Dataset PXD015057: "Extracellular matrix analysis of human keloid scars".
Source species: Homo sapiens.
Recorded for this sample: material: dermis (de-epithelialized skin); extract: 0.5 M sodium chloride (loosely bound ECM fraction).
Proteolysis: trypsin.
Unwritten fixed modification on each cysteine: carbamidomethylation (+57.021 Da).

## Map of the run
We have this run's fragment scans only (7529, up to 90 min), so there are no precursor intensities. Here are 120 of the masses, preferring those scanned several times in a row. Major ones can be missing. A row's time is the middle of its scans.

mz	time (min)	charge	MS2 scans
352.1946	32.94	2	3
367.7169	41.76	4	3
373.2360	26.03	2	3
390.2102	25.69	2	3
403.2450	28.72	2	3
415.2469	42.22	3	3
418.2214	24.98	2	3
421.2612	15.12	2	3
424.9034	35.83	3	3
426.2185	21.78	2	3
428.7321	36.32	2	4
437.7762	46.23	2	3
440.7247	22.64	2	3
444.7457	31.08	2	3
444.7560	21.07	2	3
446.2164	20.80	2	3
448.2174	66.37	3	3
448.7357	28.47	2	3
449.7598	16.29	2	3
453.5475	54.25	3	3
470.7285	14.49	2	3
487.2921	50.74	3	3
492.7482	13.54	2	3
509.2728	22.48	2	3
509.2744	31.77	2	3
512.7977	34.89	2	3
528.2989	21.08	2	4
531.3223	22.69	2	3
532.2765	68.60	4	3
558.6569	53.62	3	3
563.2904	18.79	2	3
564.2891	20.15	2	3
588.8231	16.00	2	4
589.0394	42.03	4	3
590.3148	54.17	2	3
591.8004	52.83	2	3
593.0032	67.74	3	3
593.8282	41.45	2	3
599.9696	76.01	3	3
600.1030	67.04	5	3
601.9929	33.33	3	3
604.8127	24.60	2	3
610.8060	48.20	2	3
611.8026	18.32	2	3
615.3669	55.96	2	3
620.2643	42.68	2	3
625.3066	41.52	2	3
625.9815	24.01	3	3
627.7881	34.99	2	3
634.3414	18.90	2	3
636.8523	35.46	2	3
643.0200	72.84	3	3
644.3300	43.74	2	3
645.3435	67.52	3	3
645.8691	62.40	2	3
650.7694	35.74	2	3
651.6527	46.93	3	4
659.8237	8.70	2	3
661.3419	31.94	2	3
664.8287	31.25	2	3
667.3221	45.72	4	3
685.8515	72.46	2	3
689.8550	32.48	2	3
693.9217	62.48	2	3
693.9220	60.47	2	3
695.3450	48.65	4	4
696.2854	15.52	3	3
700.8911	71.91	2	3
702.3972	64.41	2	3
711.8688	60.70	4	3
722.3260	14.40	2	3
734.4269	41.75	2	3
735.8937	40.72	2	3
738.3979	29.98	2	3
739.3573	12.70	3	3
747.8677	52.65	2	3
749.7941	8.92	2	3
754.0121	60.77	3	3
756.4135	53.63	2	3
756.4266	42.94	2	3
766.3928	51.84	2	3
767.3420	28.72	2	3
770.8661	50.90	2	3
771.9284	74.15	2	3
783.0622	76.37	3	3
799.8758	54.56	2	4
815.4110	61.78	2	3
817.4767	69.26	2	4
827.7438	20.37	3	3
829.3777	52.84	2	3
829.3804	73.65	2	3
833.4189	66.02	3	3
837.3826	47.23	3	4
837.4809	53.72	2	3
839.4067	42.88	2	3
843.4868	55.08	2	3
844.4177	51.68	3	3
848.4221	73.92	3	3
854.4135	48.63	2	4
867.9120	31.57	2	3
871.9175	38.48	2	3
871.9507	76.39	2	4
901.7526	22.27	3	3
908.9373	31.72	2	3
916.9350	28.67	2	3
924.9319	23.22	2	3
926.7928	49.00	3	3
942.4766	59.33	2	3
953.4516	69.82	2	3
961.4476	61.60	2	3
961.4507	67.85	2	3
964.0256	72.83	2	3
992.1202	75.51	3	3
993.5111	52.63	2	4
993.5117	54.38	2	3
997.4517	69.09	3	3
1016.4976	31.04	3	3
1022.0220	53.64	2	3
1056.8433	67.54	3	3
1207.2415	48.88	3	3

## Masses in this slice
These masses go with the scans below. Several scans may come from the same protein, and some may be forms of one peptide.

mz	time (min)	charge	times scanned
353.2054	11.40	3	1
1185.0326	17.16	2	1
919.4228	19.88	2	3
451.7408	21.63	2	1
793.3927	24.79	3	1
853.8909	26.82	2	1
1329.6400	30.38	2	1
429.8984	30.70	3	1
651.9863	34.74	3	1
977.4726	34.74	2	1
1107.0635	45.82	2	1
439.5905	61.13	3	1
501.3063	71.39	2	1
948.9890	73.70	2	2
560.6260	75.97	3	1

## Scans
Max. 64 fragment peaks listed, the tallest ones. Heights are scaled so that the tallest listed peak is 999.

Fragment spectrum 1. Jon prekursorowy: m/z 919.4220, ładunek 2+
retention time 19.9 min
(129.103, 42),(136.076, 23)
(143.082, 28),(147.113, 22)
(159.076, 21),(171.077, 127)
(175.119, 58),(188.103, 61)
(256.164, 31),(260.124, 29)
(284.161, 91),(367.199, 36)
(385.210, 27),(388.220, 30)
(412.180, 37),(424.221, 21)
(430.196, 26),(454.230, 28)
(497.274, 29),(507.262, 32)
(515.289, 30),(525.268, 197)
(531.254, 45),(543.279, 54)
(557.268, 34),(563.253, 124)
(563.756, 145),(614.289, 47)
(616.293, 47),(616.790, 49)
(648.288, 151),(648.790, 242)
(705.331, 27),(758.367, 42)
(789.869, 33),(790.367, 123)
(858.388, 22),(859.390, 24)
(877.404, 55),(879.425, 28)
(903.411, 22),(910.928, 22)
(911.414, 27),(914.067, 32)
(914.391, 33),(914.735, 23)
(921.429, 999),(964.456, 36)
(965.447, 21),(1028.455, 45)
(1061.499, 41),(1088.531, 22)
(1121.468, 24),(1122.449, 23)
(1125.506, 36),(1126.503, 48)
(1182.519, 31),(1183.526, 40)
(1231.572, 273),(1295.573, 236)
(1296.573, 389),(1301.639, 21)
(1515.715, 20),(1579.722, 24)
Identified fragments: 175.119 is y_1; 557.268 is y_5; 614.289 is y_6; 858.388 is y_8; 1028.455 is y_10; 1125.506 is y_11; 563.253 is y_11^2+; 1182.519 is y_12; 1295.573 is y_13; 648.288 is y_13^2+; 789.869 is y_16^2+; 159.076 is b_2; 260.124 is b_3; 430.196 is b_5; 543.279 is b_6; 964.456 is y_10-64; 1061.499 is y_11-64; 531.254 is y_11-64^2+; 1231.572 is y_13-64; 616.293 is y_13-64^2+; 412.180 is b_5-18; 525.268 is b_6-18; 284.161 is int. P[Oxidation]GL; 385.210 is int. TP[Oxidation]GL; 454.230 is int. P[Oxidation]GLP[Oxidation]G; 563.756 is y_11^2+ M+1; 616.790 is y_13-64^2+ M+1; 859.390 is y_8 M+1; 1126.503 is y_11 M+1; 1183.526 is y_12 M+1
Candidate: TGTP[Oxidation]GLP[Oxidation]GPP[Oxidation]GPM[Oxidation]GPP[Oxidation]GDR - 0.40 / TGTP[Oxidation]GLP[Oxidation]GPP[Oxidation]GP[Oxidation]MGPP[Oxidation]GDR - 0.25
Too few site-determining ions to place the modification firmly.
From: Collagen alpha-1(XII) chain (COL12A1, Q99715), if the peptide is right

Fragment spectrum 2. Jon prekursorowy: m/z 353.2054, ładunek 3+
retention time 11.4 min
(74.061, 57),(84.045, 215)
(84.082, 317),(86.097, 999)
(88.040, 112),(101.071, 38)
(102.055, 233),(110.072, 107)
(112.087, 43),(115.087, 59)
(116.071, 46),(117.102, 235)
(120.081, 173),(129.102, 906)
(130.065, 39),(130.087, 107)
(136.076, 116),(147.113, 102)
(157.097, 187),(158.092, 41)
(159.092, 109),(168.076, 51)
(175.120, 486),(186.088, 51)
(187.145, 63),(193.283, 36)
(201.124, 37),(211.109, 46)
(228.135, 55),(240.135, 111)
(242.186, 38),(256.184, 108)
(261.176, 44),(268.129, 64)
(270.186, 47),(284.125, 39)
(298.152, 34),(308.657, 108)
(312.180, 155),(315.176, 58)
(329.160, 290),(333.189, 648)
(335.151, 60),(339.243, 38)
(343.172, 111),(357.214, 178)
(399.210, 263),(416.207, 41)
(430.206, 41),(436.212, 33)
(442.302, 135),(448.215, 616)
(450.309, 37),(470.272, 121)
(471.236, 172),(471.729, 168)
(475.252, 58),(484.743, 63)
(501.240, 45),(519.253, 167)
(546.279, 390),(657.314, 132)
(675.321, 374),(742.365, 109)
Identified fragments: 175.120 is y_1; 333.189 is y_3; 448.215 is y_4; 519.253 is y_5; 308.657 is y_6^2+; 242.186 is b_2; 442.302 is b_4; 270.186 is b_5^2+; 158.092 is y_1-17; 315.176 is y_3-18; 430.206 is y_4-18; 501.240 is y_5-18; 343.172 is y_7-18^2+; 261.176 is b_5-18^2+; 284.125 is int. PAD; 74.061 is immonium T; 84.082 is immonium K-17; 86.097 is immonium L/I; 88.040 is immonium D; 112.087 is immonium R-17
Candidate: LKLSPADGTR - 0.99
From: Collagen alpha-1(XII) chain (COL12A1, Q99715)

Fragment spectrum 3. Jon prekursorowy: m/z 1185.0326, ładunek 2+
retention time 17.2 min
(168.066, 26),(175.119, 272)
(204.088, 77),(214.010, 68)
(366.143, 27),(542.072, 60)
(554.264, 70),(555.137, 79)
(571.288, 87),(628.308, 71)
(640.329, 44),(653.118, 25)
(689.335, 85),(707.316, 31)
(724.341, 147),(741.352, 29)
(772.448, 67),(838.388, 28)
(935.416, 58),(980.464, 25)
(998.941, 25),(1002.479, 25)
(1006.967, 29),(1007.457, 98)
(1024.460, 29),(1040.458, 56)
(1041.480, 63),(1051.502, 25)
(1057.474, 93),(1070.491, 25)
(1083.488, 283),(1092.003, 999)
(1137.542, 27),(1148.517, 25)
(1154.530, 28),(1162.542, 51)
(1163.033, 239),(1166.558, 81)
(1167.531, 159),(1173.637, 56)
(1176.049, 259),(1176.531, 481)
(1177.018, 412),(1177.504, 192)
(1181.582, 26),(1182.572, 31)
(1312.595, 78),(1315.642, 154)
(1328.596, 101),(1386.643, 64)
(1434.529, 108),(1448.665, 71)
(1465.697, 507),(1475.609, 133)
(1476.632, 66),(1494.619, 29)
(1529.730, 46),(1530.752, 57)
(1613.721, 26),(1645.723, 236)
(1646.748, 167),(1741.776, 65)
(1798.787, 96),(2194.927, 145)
Identified fragments: 175.119 is y_1; 571.288 is y_5; 628.308 is y_6; 1057.474 is y_10; 1328.596 is y_13; 1645.723 is y_16; 1006.967 is y_20^2+; 1092.003 is y_22^2+; 724.341 is b_8; 1041.480 is b_11; 1154.530 is b_12; 1312.595 is b_14; 1613.721 is b_17; 1741.776 is b_18; 1798.787 is b_19; 2194.927 is b_23; 554.264 is y_5-17; 1040.458 is y_10-17; 1083.488 is y_22-17^2+; 707.316 is b_8-17; 1024.460 is b_11-17; 1176.531 is p-17^2+
Candidate: GEP[Oxidation]GPGGRP[Oxidation]GFP[Oxidation]GTP[Oxidation]GMQGPP[Oxidation]GER - 0.30
From: Collagen alpha-1(XII) chain (COL12A1, Q99715), if the peptide is right

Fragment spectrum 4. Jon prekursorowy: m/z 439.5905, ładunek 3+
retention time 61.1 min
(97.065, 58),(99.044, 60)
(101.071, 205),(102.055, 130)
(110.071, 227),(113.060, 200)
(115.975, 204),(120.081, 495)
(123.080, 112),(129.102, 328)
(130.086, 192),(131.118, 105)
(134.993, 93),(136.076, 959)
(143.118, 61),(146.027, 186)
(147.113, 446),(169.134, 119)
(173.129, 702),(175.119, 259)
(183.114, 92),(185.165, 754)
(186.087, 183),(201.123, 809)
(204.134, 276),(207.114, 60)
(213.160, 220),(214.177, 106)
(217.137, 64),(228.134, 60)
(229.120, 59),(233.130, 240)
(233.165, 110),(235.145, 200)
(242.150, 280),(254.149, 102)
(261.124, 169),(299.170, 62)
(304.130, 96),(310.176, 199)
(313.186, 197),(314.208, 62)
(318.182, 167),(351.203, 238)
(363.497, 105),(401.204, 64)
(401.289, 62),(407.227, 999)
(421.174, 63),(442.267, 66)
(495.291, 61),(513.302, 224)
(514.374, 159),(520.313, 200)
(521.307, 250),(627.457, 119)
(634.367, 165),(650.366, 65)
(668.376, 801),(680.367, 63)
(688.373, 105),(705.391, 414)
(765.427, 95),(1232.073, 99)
Identified fragments: 147.113 is y_1; 310.176 is y_2; 407.227 is y_3; 520.313 is y_4; 705.391 is y_6; 201.123 is b_2; 314.208 is b_3; 442.267 is b_4; 513.302 is b_5; 129.102 is y_1-18; 130.086 is y_1-17; 688.373 is y_6-17; 183.114 is b_2-18; 495.291 is b_5-18; 173.129 is a_2; 186.087 is int. AN; 228.134 is int. NL; 233.130 is int. PY-28; 242.150 is int. LQ; 261.124 is int. PY; 299.170 is int. QAV; 313.186 is int. LQA; 101.071 is immonium Q; 136.076 is immonium Y
Candidate: SLLQAVANLPYK - 0.99
From: Collagen alpha-1(XII) chain (COL12A1, Q99715)

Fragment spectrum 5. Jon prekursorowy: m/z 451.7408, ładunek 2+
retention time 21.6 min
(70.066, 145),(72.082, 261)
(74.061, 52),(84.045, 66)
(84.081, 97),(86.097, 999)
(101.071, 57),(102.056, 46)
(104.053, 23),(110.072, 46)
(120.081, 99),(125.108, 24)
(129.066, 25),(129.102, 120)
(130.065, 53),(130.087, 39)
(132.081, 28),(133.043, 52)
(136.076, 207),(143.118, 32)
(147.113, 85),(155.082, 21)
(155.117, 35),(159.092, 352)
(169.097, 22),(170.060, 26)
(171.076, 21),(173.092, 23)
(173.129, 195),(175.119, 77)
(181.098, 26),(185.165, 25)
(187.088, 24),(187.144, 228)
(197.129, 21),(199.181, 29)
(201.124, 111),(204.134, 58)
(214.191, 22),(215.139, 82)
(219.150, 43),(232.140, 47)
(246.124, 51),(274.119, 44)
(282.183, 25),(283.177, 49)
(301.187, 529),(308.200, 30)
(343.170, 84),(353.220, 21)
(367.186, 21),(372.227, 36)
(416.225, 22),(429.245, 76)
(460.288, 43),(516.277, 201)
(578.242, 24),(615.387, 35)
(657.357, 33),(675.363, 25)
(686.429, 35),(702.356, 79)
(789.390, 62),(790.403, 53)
Identified fragments: 147.113 is y_1; 204.134 is y_2; 301.187 is y_3; 372.227 is y_4; 429.245 is y_5; 516.277 is y_6; 702.356 is y_7; 789.390 is y_8; 201.124 is b_2; 129.102 is y_1-18; 130.087 is y_1-17; 283.177 is y_3-18; 343.170 is y_7-17^2+; 173.129 is a_2; 101.071 is int. GA-28; 129.066 is int. GA; 155.082 is int. PG; 169.097 is int. AP; 246.124 is int. SW-28; 274.119 is int. SW; 70.066 is immonium P; 84.081 is immonium K-17; 86.097 is immonium L/I; 159.092 is immonium W
Candidate: LSWSGAPGK - 0.99
From: Collagen alpha-1(XII) chain (COL12A1, Q99715)

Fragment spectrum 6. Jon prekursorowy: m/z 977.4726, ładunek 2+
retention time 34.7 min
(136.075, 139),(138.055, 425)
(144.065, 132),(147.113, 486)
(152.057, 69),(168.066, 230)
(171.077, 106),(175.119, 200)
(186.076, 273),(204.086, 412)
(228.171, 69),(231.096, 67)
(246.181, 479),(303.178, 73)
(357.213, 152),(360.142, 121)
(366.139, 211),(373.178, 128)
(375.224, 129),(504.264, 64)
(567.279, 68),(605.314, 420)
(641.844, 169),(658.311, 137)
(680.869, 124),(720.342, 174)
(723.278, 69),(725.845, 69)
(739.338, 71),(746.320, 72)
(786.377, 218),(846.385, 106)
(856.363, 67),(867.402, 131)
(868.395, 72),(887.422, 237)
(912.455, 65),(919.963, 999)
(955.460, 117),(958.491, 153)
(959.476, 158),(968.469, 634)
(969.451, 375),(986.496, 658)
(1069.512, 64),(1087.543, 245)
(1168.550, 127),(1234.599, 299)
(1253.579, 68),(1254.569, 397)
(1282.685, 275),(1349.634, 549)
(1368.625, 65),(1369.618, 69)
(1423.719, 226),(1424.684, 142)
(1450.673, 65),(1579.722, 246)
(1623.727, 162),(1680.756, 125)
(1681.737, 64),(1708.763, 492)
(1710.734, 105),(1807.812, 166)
Identified fragments: 147.113 is y_1; 246.181 is y_2; 375.224 is y_3; 504.264 is y_4; 605.314 is y_5; 720.342 is y_6; 867.402 is y_7; 968.469 is y_8; 1168.550 is y_10; 919.963 is y_16^2+; 373.178 is b_3; 658.311 is b_6; 786.377 is b_7; 887.422 is b_8; 986.496 is b_9; 1087.543 is b_10; 1234.599 is b_11; 1349.634 is b_12; 1450.673 is b_13; 725.845 is b_13^2+; 1579.722 is b_14; 1708.763 is b_15; 1807.812 is b_16; 228.171 is y_2-18; 357.213 is y_3-18; 969.451 is b_9-17; 1069.512 is b_10-18; 846.385 is b_15-17^2+; 958.491 is a_9; 231.096 is int. TE; 360.142 is int. TEE
Candidate: DTRGEVQTVTFDTEEVK - 0.99
From: Collagen alpha-1(XII) chain (COL12A1, Q99715)

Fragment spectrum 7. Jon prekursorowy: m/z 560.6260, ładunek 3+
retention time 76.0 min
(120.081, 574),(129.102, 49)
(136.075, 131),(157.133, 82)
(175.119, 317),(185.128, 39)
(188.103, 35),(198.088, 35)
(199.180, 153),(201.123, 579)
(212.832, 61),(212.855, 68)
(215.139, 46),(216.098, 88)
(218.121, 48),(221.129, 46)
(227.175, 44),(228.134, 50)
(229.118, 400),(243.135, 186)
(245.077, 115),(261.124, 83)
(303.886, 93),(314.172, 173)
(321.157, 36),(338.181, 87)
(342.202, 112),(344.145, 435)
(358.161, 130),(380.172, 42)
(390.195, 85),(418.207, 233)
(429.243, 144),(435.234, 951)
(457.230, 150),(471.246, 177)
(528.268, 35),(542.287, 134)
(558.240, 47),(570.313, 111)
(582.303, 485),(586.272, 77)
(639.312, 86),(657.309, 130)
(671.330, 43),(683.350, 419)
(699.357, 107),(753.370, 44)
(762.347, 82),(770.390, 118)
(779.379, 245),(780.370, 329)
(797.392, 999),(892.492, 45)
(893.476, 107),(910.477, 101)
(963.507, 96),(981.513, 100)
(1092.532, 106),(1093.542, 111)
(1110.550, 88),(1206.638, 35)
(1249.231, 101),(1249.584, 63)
Identified fragments: 175.119 is y_1; 338.181 is y_2; 435.234 is y_3; 218.121 is y_3^2+; 582.303 is y_4; 683.350 is y_5; 797.392 is y_6; 910.477 is y_7; 981.513 is y_8; 1110.550 is y_9; 229.118 is b_2; 344.145 is b_3; 457.230 is b_4; 570.313 is b_5; 699.357 is b_6; 770.390 is b_7; 321.157 is y_2-17; 418.207 is y_3-17; 779.379 is y_6-18; 780.370 is y_6-17; 390.195 is y_6-18^2+; 963.507 is y_8-18; 201.123 is a_2; 157.133 is int. AI-28; 185.128 is int. AI; 188.103 is int. NT-28; 198.088 is int. NT-18; 199.180 is int. II-28; 215.139 is int. IE-28; 216.098 is int. NT; 227.175 is int. II; 228.134 is int. IN; 243.135 is int. IE; 245.077 is int. ED; 261.124 is int. PY; 314.172 is int. IEA; 342.202 is int. DII; 358.161 is int. EDI; 471.246 is int. EDII; 120.081 is immonium F; 136.075 is immonium Y
Candidate: VEDIIEAINTFPYR - 0.99
From: Collagen alpha-1(XII) chain (COL12A1, Q99715)

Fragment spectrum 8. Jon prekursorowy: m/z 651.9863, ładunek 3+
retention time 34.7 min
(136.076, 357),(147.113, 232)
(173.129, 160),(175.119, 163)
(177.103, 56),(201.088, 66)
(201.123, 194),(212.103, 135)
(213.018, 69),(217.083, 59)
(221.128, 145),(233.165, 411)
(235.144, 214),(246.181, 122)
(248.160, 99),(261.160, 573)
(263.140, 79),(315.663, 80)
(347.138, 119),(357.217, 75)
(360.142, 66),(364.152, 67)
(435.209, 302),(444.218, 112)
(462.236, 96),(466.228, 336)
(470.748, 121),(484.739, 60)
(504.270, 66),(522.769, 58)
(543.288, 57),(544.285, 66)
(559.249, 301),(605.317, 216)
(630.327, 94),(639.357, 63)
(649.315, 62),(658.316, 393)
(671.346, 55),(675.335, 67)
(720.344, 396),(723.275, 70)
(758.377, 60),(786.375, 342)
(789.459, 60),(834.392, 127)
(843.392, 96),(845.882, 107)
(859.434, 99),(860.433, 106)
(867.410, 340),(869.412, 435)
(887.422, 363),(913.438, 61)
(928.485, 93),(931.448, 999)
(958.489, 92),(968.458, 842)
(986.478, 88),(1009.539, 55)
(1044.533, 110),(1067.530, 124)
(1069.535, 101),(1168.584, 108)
Same neutral mass as scan 6, in a different charge state and at about the same time. Recurring here: that scan's b_8, y_1, y_2, y_4, y_5, y_6, y_7 and y_8.
Identified fragments: 147.113 is y_1; 246.181 is y_2; 504.270 is y_4; 605.317 is y_5; 720.344 is y_6; 867.410 is y_7; 968.458 is y_8; 484.739 is y_8^2+; 1067.530 is y_9; 1168.584 is y_10; 217.083 is b_2; 559.249 is b_5; 658.316 is b_6; 786.375 is b_7; 887.422 is b_8; 444.218 is b_8^2+; 357.217 is y_3-18; 860.433 is y_15-18^2+; 869.412 is b_8-18; 435.209 is b_8-18^2+; 1069.535 is b_10-18; 845.882 is b_15-18^2+; 758.377 is a_7; 859.434 is a_8; 173.129 is int. TV-28; 201.123 is int. TV; 360.142 is int. TEE; 364.152 is int. TFD
Candidate: DTRGEVQTVTFDTEEVK - 0.99
From: Collagen alpha-1(XII) chain (COL12A1, Q99715)
Probably mixed in: FLIPNASQAESK, charge 2, m/z 652.85; its peaks: 261.160 is b_2; 649.315 is y_6; 834.392 is y_8; 931.448 is y_9; 1044.533 is y_10

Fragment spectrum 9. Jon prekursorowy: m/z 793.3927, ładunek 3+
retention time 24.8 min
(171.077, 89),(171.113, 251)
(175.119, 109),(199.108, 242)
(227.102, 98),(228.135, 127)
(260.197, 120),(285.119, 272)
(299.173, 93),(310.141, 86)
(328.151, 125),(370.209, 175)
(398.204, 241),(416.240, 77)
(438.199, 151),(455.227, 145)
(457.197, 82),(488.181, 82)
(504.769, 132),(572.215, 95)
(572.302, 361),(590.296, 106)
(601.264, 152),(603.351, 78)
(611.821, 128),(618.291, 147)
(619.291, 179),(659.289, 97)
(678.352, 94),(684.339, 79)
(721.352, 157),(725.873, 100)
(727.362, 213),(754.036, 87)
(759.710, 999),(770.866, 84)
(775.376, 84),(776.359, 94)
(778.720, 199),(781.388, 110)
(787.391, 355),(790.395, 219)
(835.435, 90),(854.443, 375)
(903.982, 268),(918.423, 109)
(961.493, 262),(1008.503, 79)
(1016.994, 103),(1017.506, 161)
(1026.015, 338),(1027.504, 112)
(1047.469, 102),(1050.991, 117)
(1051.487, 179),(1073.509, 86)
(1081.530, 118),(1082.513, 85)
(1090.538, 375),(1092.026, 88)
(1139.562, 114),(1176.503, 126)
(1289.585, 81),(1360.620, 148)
Identified fragments: 260.197 is y_2; 504.769 is y_9^2+; 611.821 is y_11^2+; 725.873 is y_13^2+; 790.395 is y_14^2+; 854.443 is y_15^2+; 903.982 is y_16^2+; 961.493 is y_17^2+; 1026.015 is y_18^2+; 1090.538 is y_19^2+; 727.362 is y_19^3+; 759.710 is y_20^3+; 199.108 is b_2; 328.151 is b_3; 457.197 is b_4; 572.215 is b_5; 1027.504 is b_9; 1016.994 is y_18-18^2+; 1017.506 is y_18-17^2+; 1081.530 is y_19-18^2+; 310.141 is b_3-18; 781.388 is b_7-18; 619.291 is b_11-18^2+; 1050.991 is b_19-18^2+; 1051.487 is b_19-17^2+; 171.113 is a_2; 787.391 is p-18^3+; 227.102 is int. PE
Candidate: TPEEDVKEVEVDRSETSTSLK - 0.99
From: Collagen alpha-1(XII) chain (COL12A1, Q99715)

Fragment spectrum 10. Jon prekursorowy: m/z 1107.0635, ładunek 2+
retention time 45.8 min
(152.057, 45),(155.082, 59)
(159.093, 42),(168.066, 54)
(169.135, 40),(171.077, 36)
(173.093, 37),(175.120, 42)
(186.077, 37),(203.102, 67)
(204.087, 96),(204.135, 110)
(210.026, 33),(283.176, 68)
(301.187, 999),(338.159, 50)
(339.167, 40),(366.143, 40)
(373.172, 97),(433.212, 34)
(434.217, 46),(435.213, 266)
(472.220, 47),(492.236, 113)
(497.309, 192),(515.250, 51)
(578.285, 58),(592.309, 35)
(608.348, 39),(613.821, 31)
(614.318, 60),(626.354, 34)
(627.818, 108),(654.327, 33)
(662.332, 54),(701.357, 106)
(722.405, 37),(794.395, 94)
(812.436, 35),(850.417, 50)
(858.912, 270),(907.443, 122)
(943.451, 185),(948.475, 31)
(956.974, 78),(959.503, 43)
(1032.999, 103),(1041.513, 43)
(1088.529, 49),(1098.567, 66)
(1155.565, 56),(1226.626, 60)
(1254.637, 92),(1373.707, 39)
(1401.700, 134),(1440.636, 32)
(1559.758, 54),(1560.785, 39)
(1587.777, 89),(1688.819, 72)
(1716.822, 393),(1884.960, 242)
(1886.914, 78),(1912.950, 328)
Identified fragments: 204.135 is y_2; 301.187 is y_3; 497.309 is y_5; 626.354 is y_6; 812.436 is y_7; 959.503 is y_8; 722.405 is b_6; 1041.513 is b_9; 1155.565 is b_10; 578.285 is b_10^2+; 1254.637 is b_11; 627.818 is b_11^2+; 1401.700 is b_12; 701.357 is b_12^2+; 1587.777 is b_13; 794.395 is b_13^2+; 1716.822 is b_14; 858.912 is b_14^2+; 907.443 is b_15^2+; 1912.950 is b_16; 956.974 is b_16^2+; 283.176 is y_3-18; 608.348 is y_6-18; 948.475 is b_16-17^2+; 1373.707 is a_12; 1688.819 is a_14; 1884.960 is a_16; 1098.567 is p-17^2+; 155.082 is int. PG; 159.093 is immonium W
Candidate: LRDVTHSTMNVFWEPVPGK - 0.99
From: Collagen alpha-1(XII) chain (COL12A1, Q99715)

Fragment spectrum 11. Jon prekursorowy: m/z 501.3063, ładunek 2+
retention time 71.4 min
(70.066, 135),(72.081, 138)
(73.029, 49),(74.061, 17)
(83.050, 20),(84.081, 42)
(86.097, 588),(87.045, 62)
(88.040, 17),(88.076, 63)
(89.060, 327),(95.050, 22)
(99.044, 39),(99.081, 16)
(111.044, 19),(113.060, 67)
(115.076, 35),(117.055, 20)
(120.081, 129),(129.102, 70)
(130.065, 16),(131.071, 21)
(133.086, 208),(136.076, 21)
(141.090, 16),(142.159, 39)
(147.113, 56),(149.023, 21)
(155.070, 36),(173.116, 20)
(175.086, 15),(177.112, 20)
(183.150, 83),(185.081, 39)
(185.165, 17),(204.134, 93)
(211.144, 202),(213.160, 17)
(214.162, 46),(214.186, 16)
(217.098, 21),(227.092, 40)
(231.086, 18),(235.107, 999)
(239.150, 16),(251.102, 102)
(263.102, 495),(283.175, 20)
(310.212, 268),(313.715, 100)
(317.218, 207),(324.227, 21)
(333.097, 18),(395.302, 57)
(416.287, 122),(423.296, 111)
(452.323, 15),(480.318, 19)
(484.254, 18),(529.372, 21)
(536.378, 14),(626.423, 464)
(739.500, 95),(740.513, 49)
Identified fragments: 147.113 is y_1; 204.134 is y_2; 317.218 is y_3; 416.287 is y_4; 529.372 is y_5; 626.423 is y_6; 313.715 is y_6^2+; 263.102 is b_2; 129.102 is y_1-18; 88.040 is a_1; 235.107 is a_2; 183.150 is int. LP-28; 185.165 is int. LV-28; 211.144 is int. LP; 213.160 is int. LV; 310.212 is int. PLV; 324.227 is int. LPL; 423.296 is int. LPLV; 480.318 is int. PLVLG; 70.066 is immonium P; 72.081 is immonium V; 84.081 is immonium K-17; 86.097 is immonium L/I; 120.081 is immonium F
Candidate: DFLPLVLGK - 0.99
From: Eosinophil peroxidase (EPX, P11678)

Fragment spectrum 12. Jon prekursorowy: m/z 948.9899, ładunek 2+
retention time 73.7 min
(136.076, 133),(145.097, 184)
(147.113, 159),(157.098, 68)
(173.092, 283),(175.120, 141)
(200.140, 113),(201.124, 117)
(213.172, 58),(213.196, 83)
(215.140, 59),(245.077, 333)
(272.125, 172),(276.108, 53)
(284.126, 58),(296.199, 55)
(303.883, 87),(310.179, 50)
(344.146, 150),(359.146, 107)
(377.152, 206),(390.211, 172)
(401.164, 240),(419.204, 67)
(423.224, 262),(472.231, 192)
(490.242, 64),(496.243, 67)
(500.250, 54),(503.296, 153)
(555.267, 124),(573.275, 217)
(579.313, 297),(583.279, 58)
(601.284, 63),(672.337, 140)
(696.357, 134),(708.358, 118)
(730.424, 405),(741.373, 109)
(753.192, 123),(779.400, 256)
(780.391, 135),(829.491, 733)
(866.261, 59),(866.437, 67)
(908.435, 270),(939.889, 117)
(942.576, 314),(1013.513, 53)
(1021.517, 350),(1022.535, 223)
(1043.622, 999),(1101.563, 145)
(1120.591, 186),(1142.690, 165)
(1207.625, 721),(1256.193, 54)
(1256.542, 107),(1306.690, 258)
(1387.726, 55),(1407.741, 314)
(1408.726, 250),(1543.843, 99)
Identified fragments: 147.113 is y_1; 423.224 is y_3; 579.313 is y_5; 708.358 is y_6; 779.400 is y_7; 908.435 is y_8; 1021.517 is y_9; 1120.591 is y_10; 1207.625 is y_11; 1306.690 is y_12; 1407.741 is y_13; 173.092 is b_2; 145.097 is a_2
Candidate: TASN[Deamidated]LTVSVLEAEGVFEK selected as M+2 - 0.90
From: CD109 antigen (CD109, Q6YHK3)

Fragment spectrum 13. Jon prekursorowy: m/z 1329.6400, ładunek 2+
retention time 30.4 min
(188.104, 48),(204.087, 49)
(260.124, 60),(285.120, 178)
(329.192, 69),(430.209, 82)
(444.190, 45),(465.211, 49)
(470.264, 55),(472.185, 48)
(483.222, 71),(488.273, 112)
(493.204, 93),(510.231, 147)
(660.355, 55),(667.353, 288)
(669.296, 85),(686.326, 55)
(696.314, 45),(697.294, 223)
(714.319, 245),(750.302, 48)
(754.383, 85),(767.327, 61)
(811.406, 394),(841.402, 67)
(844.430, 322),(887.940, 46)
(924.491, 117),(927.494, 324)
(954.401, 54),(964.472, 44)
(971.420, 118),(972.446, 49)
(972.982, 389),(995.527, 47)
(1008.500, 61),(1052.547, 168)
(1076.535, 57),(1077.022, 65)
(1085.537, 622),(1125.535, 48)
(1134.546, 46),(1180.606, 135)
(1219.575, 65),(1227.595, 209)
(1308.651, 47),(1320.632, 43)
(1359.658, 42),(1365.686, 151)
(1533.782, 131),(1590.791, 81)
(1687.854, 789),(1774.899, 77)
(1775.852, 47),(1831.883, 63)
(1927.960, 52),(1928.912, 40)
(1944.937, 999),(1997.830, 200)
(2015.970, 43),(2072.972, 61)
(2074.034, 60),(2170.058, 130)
Identified fragments: 329.192 is y_3; 667.353 is y_7; 754.383 is y_8; 811.406 is y_9; 924.491 is y_10; 995.527 is y_11; 1052.547 is y_12; 1180.606 is y_13; 1308.651 is y_14; 1365.686 is y_15; 1533.782 is y_17; 1590.791 is y_18; 1687.854 is y_19; 844.430 is y_19^2+; 1774.899 is y_20; 887.940 is y_20^2+; 1831.883 is y_21; 1944.937 is y_22; 972.982 is y_22^2+; 2015.970 is y_23; 1008.500 is y_23^2+; 2170.058 is y_25; 1085.537 is y_25^2+; 1227.595 is y_28^2+; 714.319 is b_8; 971.420 is b_11; 964.472 is y_22-17^2+; 1076.535 is y_25-18^2+; 1077.022 is y_25-17^2+; 472.185 is b_5-17; 696.314 is b_8-18; 697.294 is b_8-17; 954.401 is b_11-17; 686.326 is a_8; 1320.632 is p-18^2+; 285.120 is int. P[Oxidation]GN; 483.222 is int. PGAP[Oxidation]GS; 510.231 is int. P[Oxidation]GNPGA
Candidate: GFP[Oxidation]GNPGAP[Oxidation]GSPGPAGQQGAIGSP[Oxidation]GPAGPR - 0.65
From: Collagen alpha-1(III) chain (COL3A1, P02461), if the peptide is right

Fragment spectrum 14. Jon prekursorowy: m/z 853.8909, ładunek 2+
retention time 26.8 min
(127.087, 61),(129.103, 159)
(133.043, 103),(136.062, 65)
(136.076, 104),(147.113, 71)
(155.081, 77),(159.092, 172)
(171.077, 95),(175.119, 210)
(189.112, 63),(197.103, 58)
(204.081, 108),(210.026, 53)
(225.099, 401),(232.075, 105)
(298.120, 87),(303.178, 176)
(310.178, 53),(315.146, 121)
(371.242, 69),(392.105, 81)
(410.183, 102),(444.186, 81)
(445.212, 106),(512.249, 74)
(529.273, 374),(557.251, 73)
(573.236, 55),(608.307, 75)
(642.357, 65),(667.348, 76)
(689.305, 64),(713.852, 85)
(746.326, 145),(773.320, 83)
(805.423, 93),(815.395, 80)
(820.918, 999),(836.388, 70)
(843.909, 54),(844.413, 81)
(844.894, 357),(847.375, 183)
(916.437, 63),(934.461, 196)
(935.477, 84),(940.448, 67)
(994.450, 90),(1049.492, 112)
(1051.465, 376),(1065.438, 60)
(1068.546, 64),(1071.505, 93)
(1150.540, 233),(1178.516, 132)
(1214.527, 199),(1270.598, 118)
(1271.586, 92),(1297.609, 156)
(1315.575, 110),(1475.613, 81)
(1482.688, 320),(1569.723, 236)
Identified fragments: 175.119 is y_1; 303.178 is y_2; 529.273 is y_4; 642.357 is y_5; 805.423 is y_6; 934.461 is y_7; 1049.492 is y_8; 1150.540 is y_9; 1297.609 is y_10; 1482.688 is y_12; 1569.723 is y_13; 225.099 is b_2; 410.183 is b_4; 557.251 is b_5; 773.320 is b_7; 1065.438 is b_9; 1178.516 is b_10; 512.249 is y_4-17; 197.103 is a_2; 844.894 is p-18^2+; 136.076 is immonium Y
Candidate: HSGQFTDEYLPEQR - 0.99
From: Nidogen-2 (NID2, Q14112)

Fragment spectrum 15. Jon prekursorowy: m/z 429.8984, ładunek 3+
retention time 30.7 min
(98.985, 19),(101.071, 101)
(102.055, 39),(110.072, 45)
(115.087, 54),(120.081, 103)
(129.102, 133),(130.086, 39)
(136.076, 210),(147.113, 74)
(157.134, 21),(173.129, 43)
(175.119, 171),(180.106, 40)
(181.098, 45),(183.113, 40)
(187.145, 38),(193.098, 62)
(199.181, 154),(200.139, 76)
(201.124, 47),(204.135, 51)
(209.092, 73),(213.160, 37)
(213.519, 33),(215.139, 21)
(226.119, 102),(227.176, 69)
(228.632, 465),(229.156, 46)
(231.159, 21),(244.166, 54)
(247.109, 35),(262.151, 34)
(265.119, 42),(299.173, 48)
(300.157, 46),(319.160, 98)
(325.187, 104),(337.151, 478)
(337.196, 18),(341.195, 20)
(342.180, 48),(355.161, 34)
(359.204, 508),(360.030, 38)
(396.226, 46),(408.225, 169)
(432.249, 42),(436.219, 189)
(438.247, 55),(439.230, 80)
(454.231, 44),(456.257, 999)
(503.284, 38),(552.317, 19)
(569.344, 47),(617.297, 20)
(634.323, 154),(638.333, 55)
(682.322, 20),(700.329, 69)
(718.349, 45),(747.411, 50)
Identified fragments: 175.119 is y_1; 262.151 is y_2; 359.204 is y_3; 180.106 is y_3^2+; 456.257 is y_4; 228.632 is y_4^2+; 569.344 is y_5; 355.161 is b_3; 454.231 is b_4; 617.297 is b_5; 341.195 is y_3-18; 342.180 is y_3-17; 438.247 is y_4-18; 439.230 is y_4-17; 552.317 is y_5-17; 408.225 is y_7-18^2+; 209.092 is b_2-18; 337.151 is b_3-18; 436.219 is b_4-18; 700.329 is b_6-18; 102.055 is a_1; 187.145 is int. TL-28; 215.139 is int. TL; 226.119 is int. PQ; 247.109 is int. YT-18; 265.119 is int. YT; 325.187 is int. PQV; 101.071 is immonium Q; 136.076 is immonium Y
Candidate: EPQVYTLPPSR selected as M+1 - 0.90
From: Immunoglobulin gamma-1 heavy chain (P0DOX5) (or a close relative)

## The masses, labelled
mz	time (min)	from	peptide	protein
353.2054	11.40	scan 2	LKLSPADGTR	COL12A1
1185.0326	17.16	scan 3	GEP[Oxidation]GPGGRP[Oxidation]GFP[Oxidation]GTP[Oxidation]GMQGPP[Oxidation]GER (only a guess)	COL12A1, if the peptide is right
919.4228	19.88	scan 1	TGTP[Oxidation]GLP[Oxidation]GPP[Oxidation]GPM[Oxidation]GPP[Oxidation]GDR (only a guess)	COL12A1, if the peptide is right
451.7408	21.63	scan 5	LSWSGAPGK	COL12A1
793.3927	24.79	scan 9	TPEEDVKEVEVDRSETSTSLK	COL12A1
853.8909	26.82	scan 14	HSGQFTDEYLPEQR	NID2
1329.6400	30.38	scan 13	GFP[Oxidation]GNPGAP[Oxidation]GSPGPAGQQGAIGSP[Oxidation]GPAGPR (uncertain)	COL3A1, if the peptide is right
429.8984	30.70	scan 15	EPQVYTLPPSR selected as M+1	Immunoglobulin gamma-1 heavy chain (P0DOX5) (or a close relative)
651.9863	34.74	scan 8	DTRGEVQTVTFDTEEVK	COL12A1
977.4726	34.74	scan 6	DTRGEVQTVTFDTEEVK	COL12A1
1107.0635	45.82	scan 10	LRDVTHSTMNVFWEPVPGK	COL12A1
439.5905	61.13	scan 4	SLLQAVANLPYK	COL12A1
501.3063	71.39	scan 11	DFLPLVLGK	EPX
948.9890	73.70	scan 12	TASN[Deamidated]LTVSVLEAEGVFEK selected as M+2	CD109
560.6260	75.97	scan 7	VEDIIEAINTFPYR	COL12A1

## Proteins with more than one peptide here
- Scans 2, 4, 5, 6, 7, 8, 9 and 10: 7 peptides of Collagen alpha-1(XII) chain (COL12A1, Q99715). These scans cover residues 500-513, 832-840, 1261-1272, 1574-1592, 1602-1622, 2235-2244 and 2625-2641 of its 3063 residues. Scans 1 and 3 may belong here too.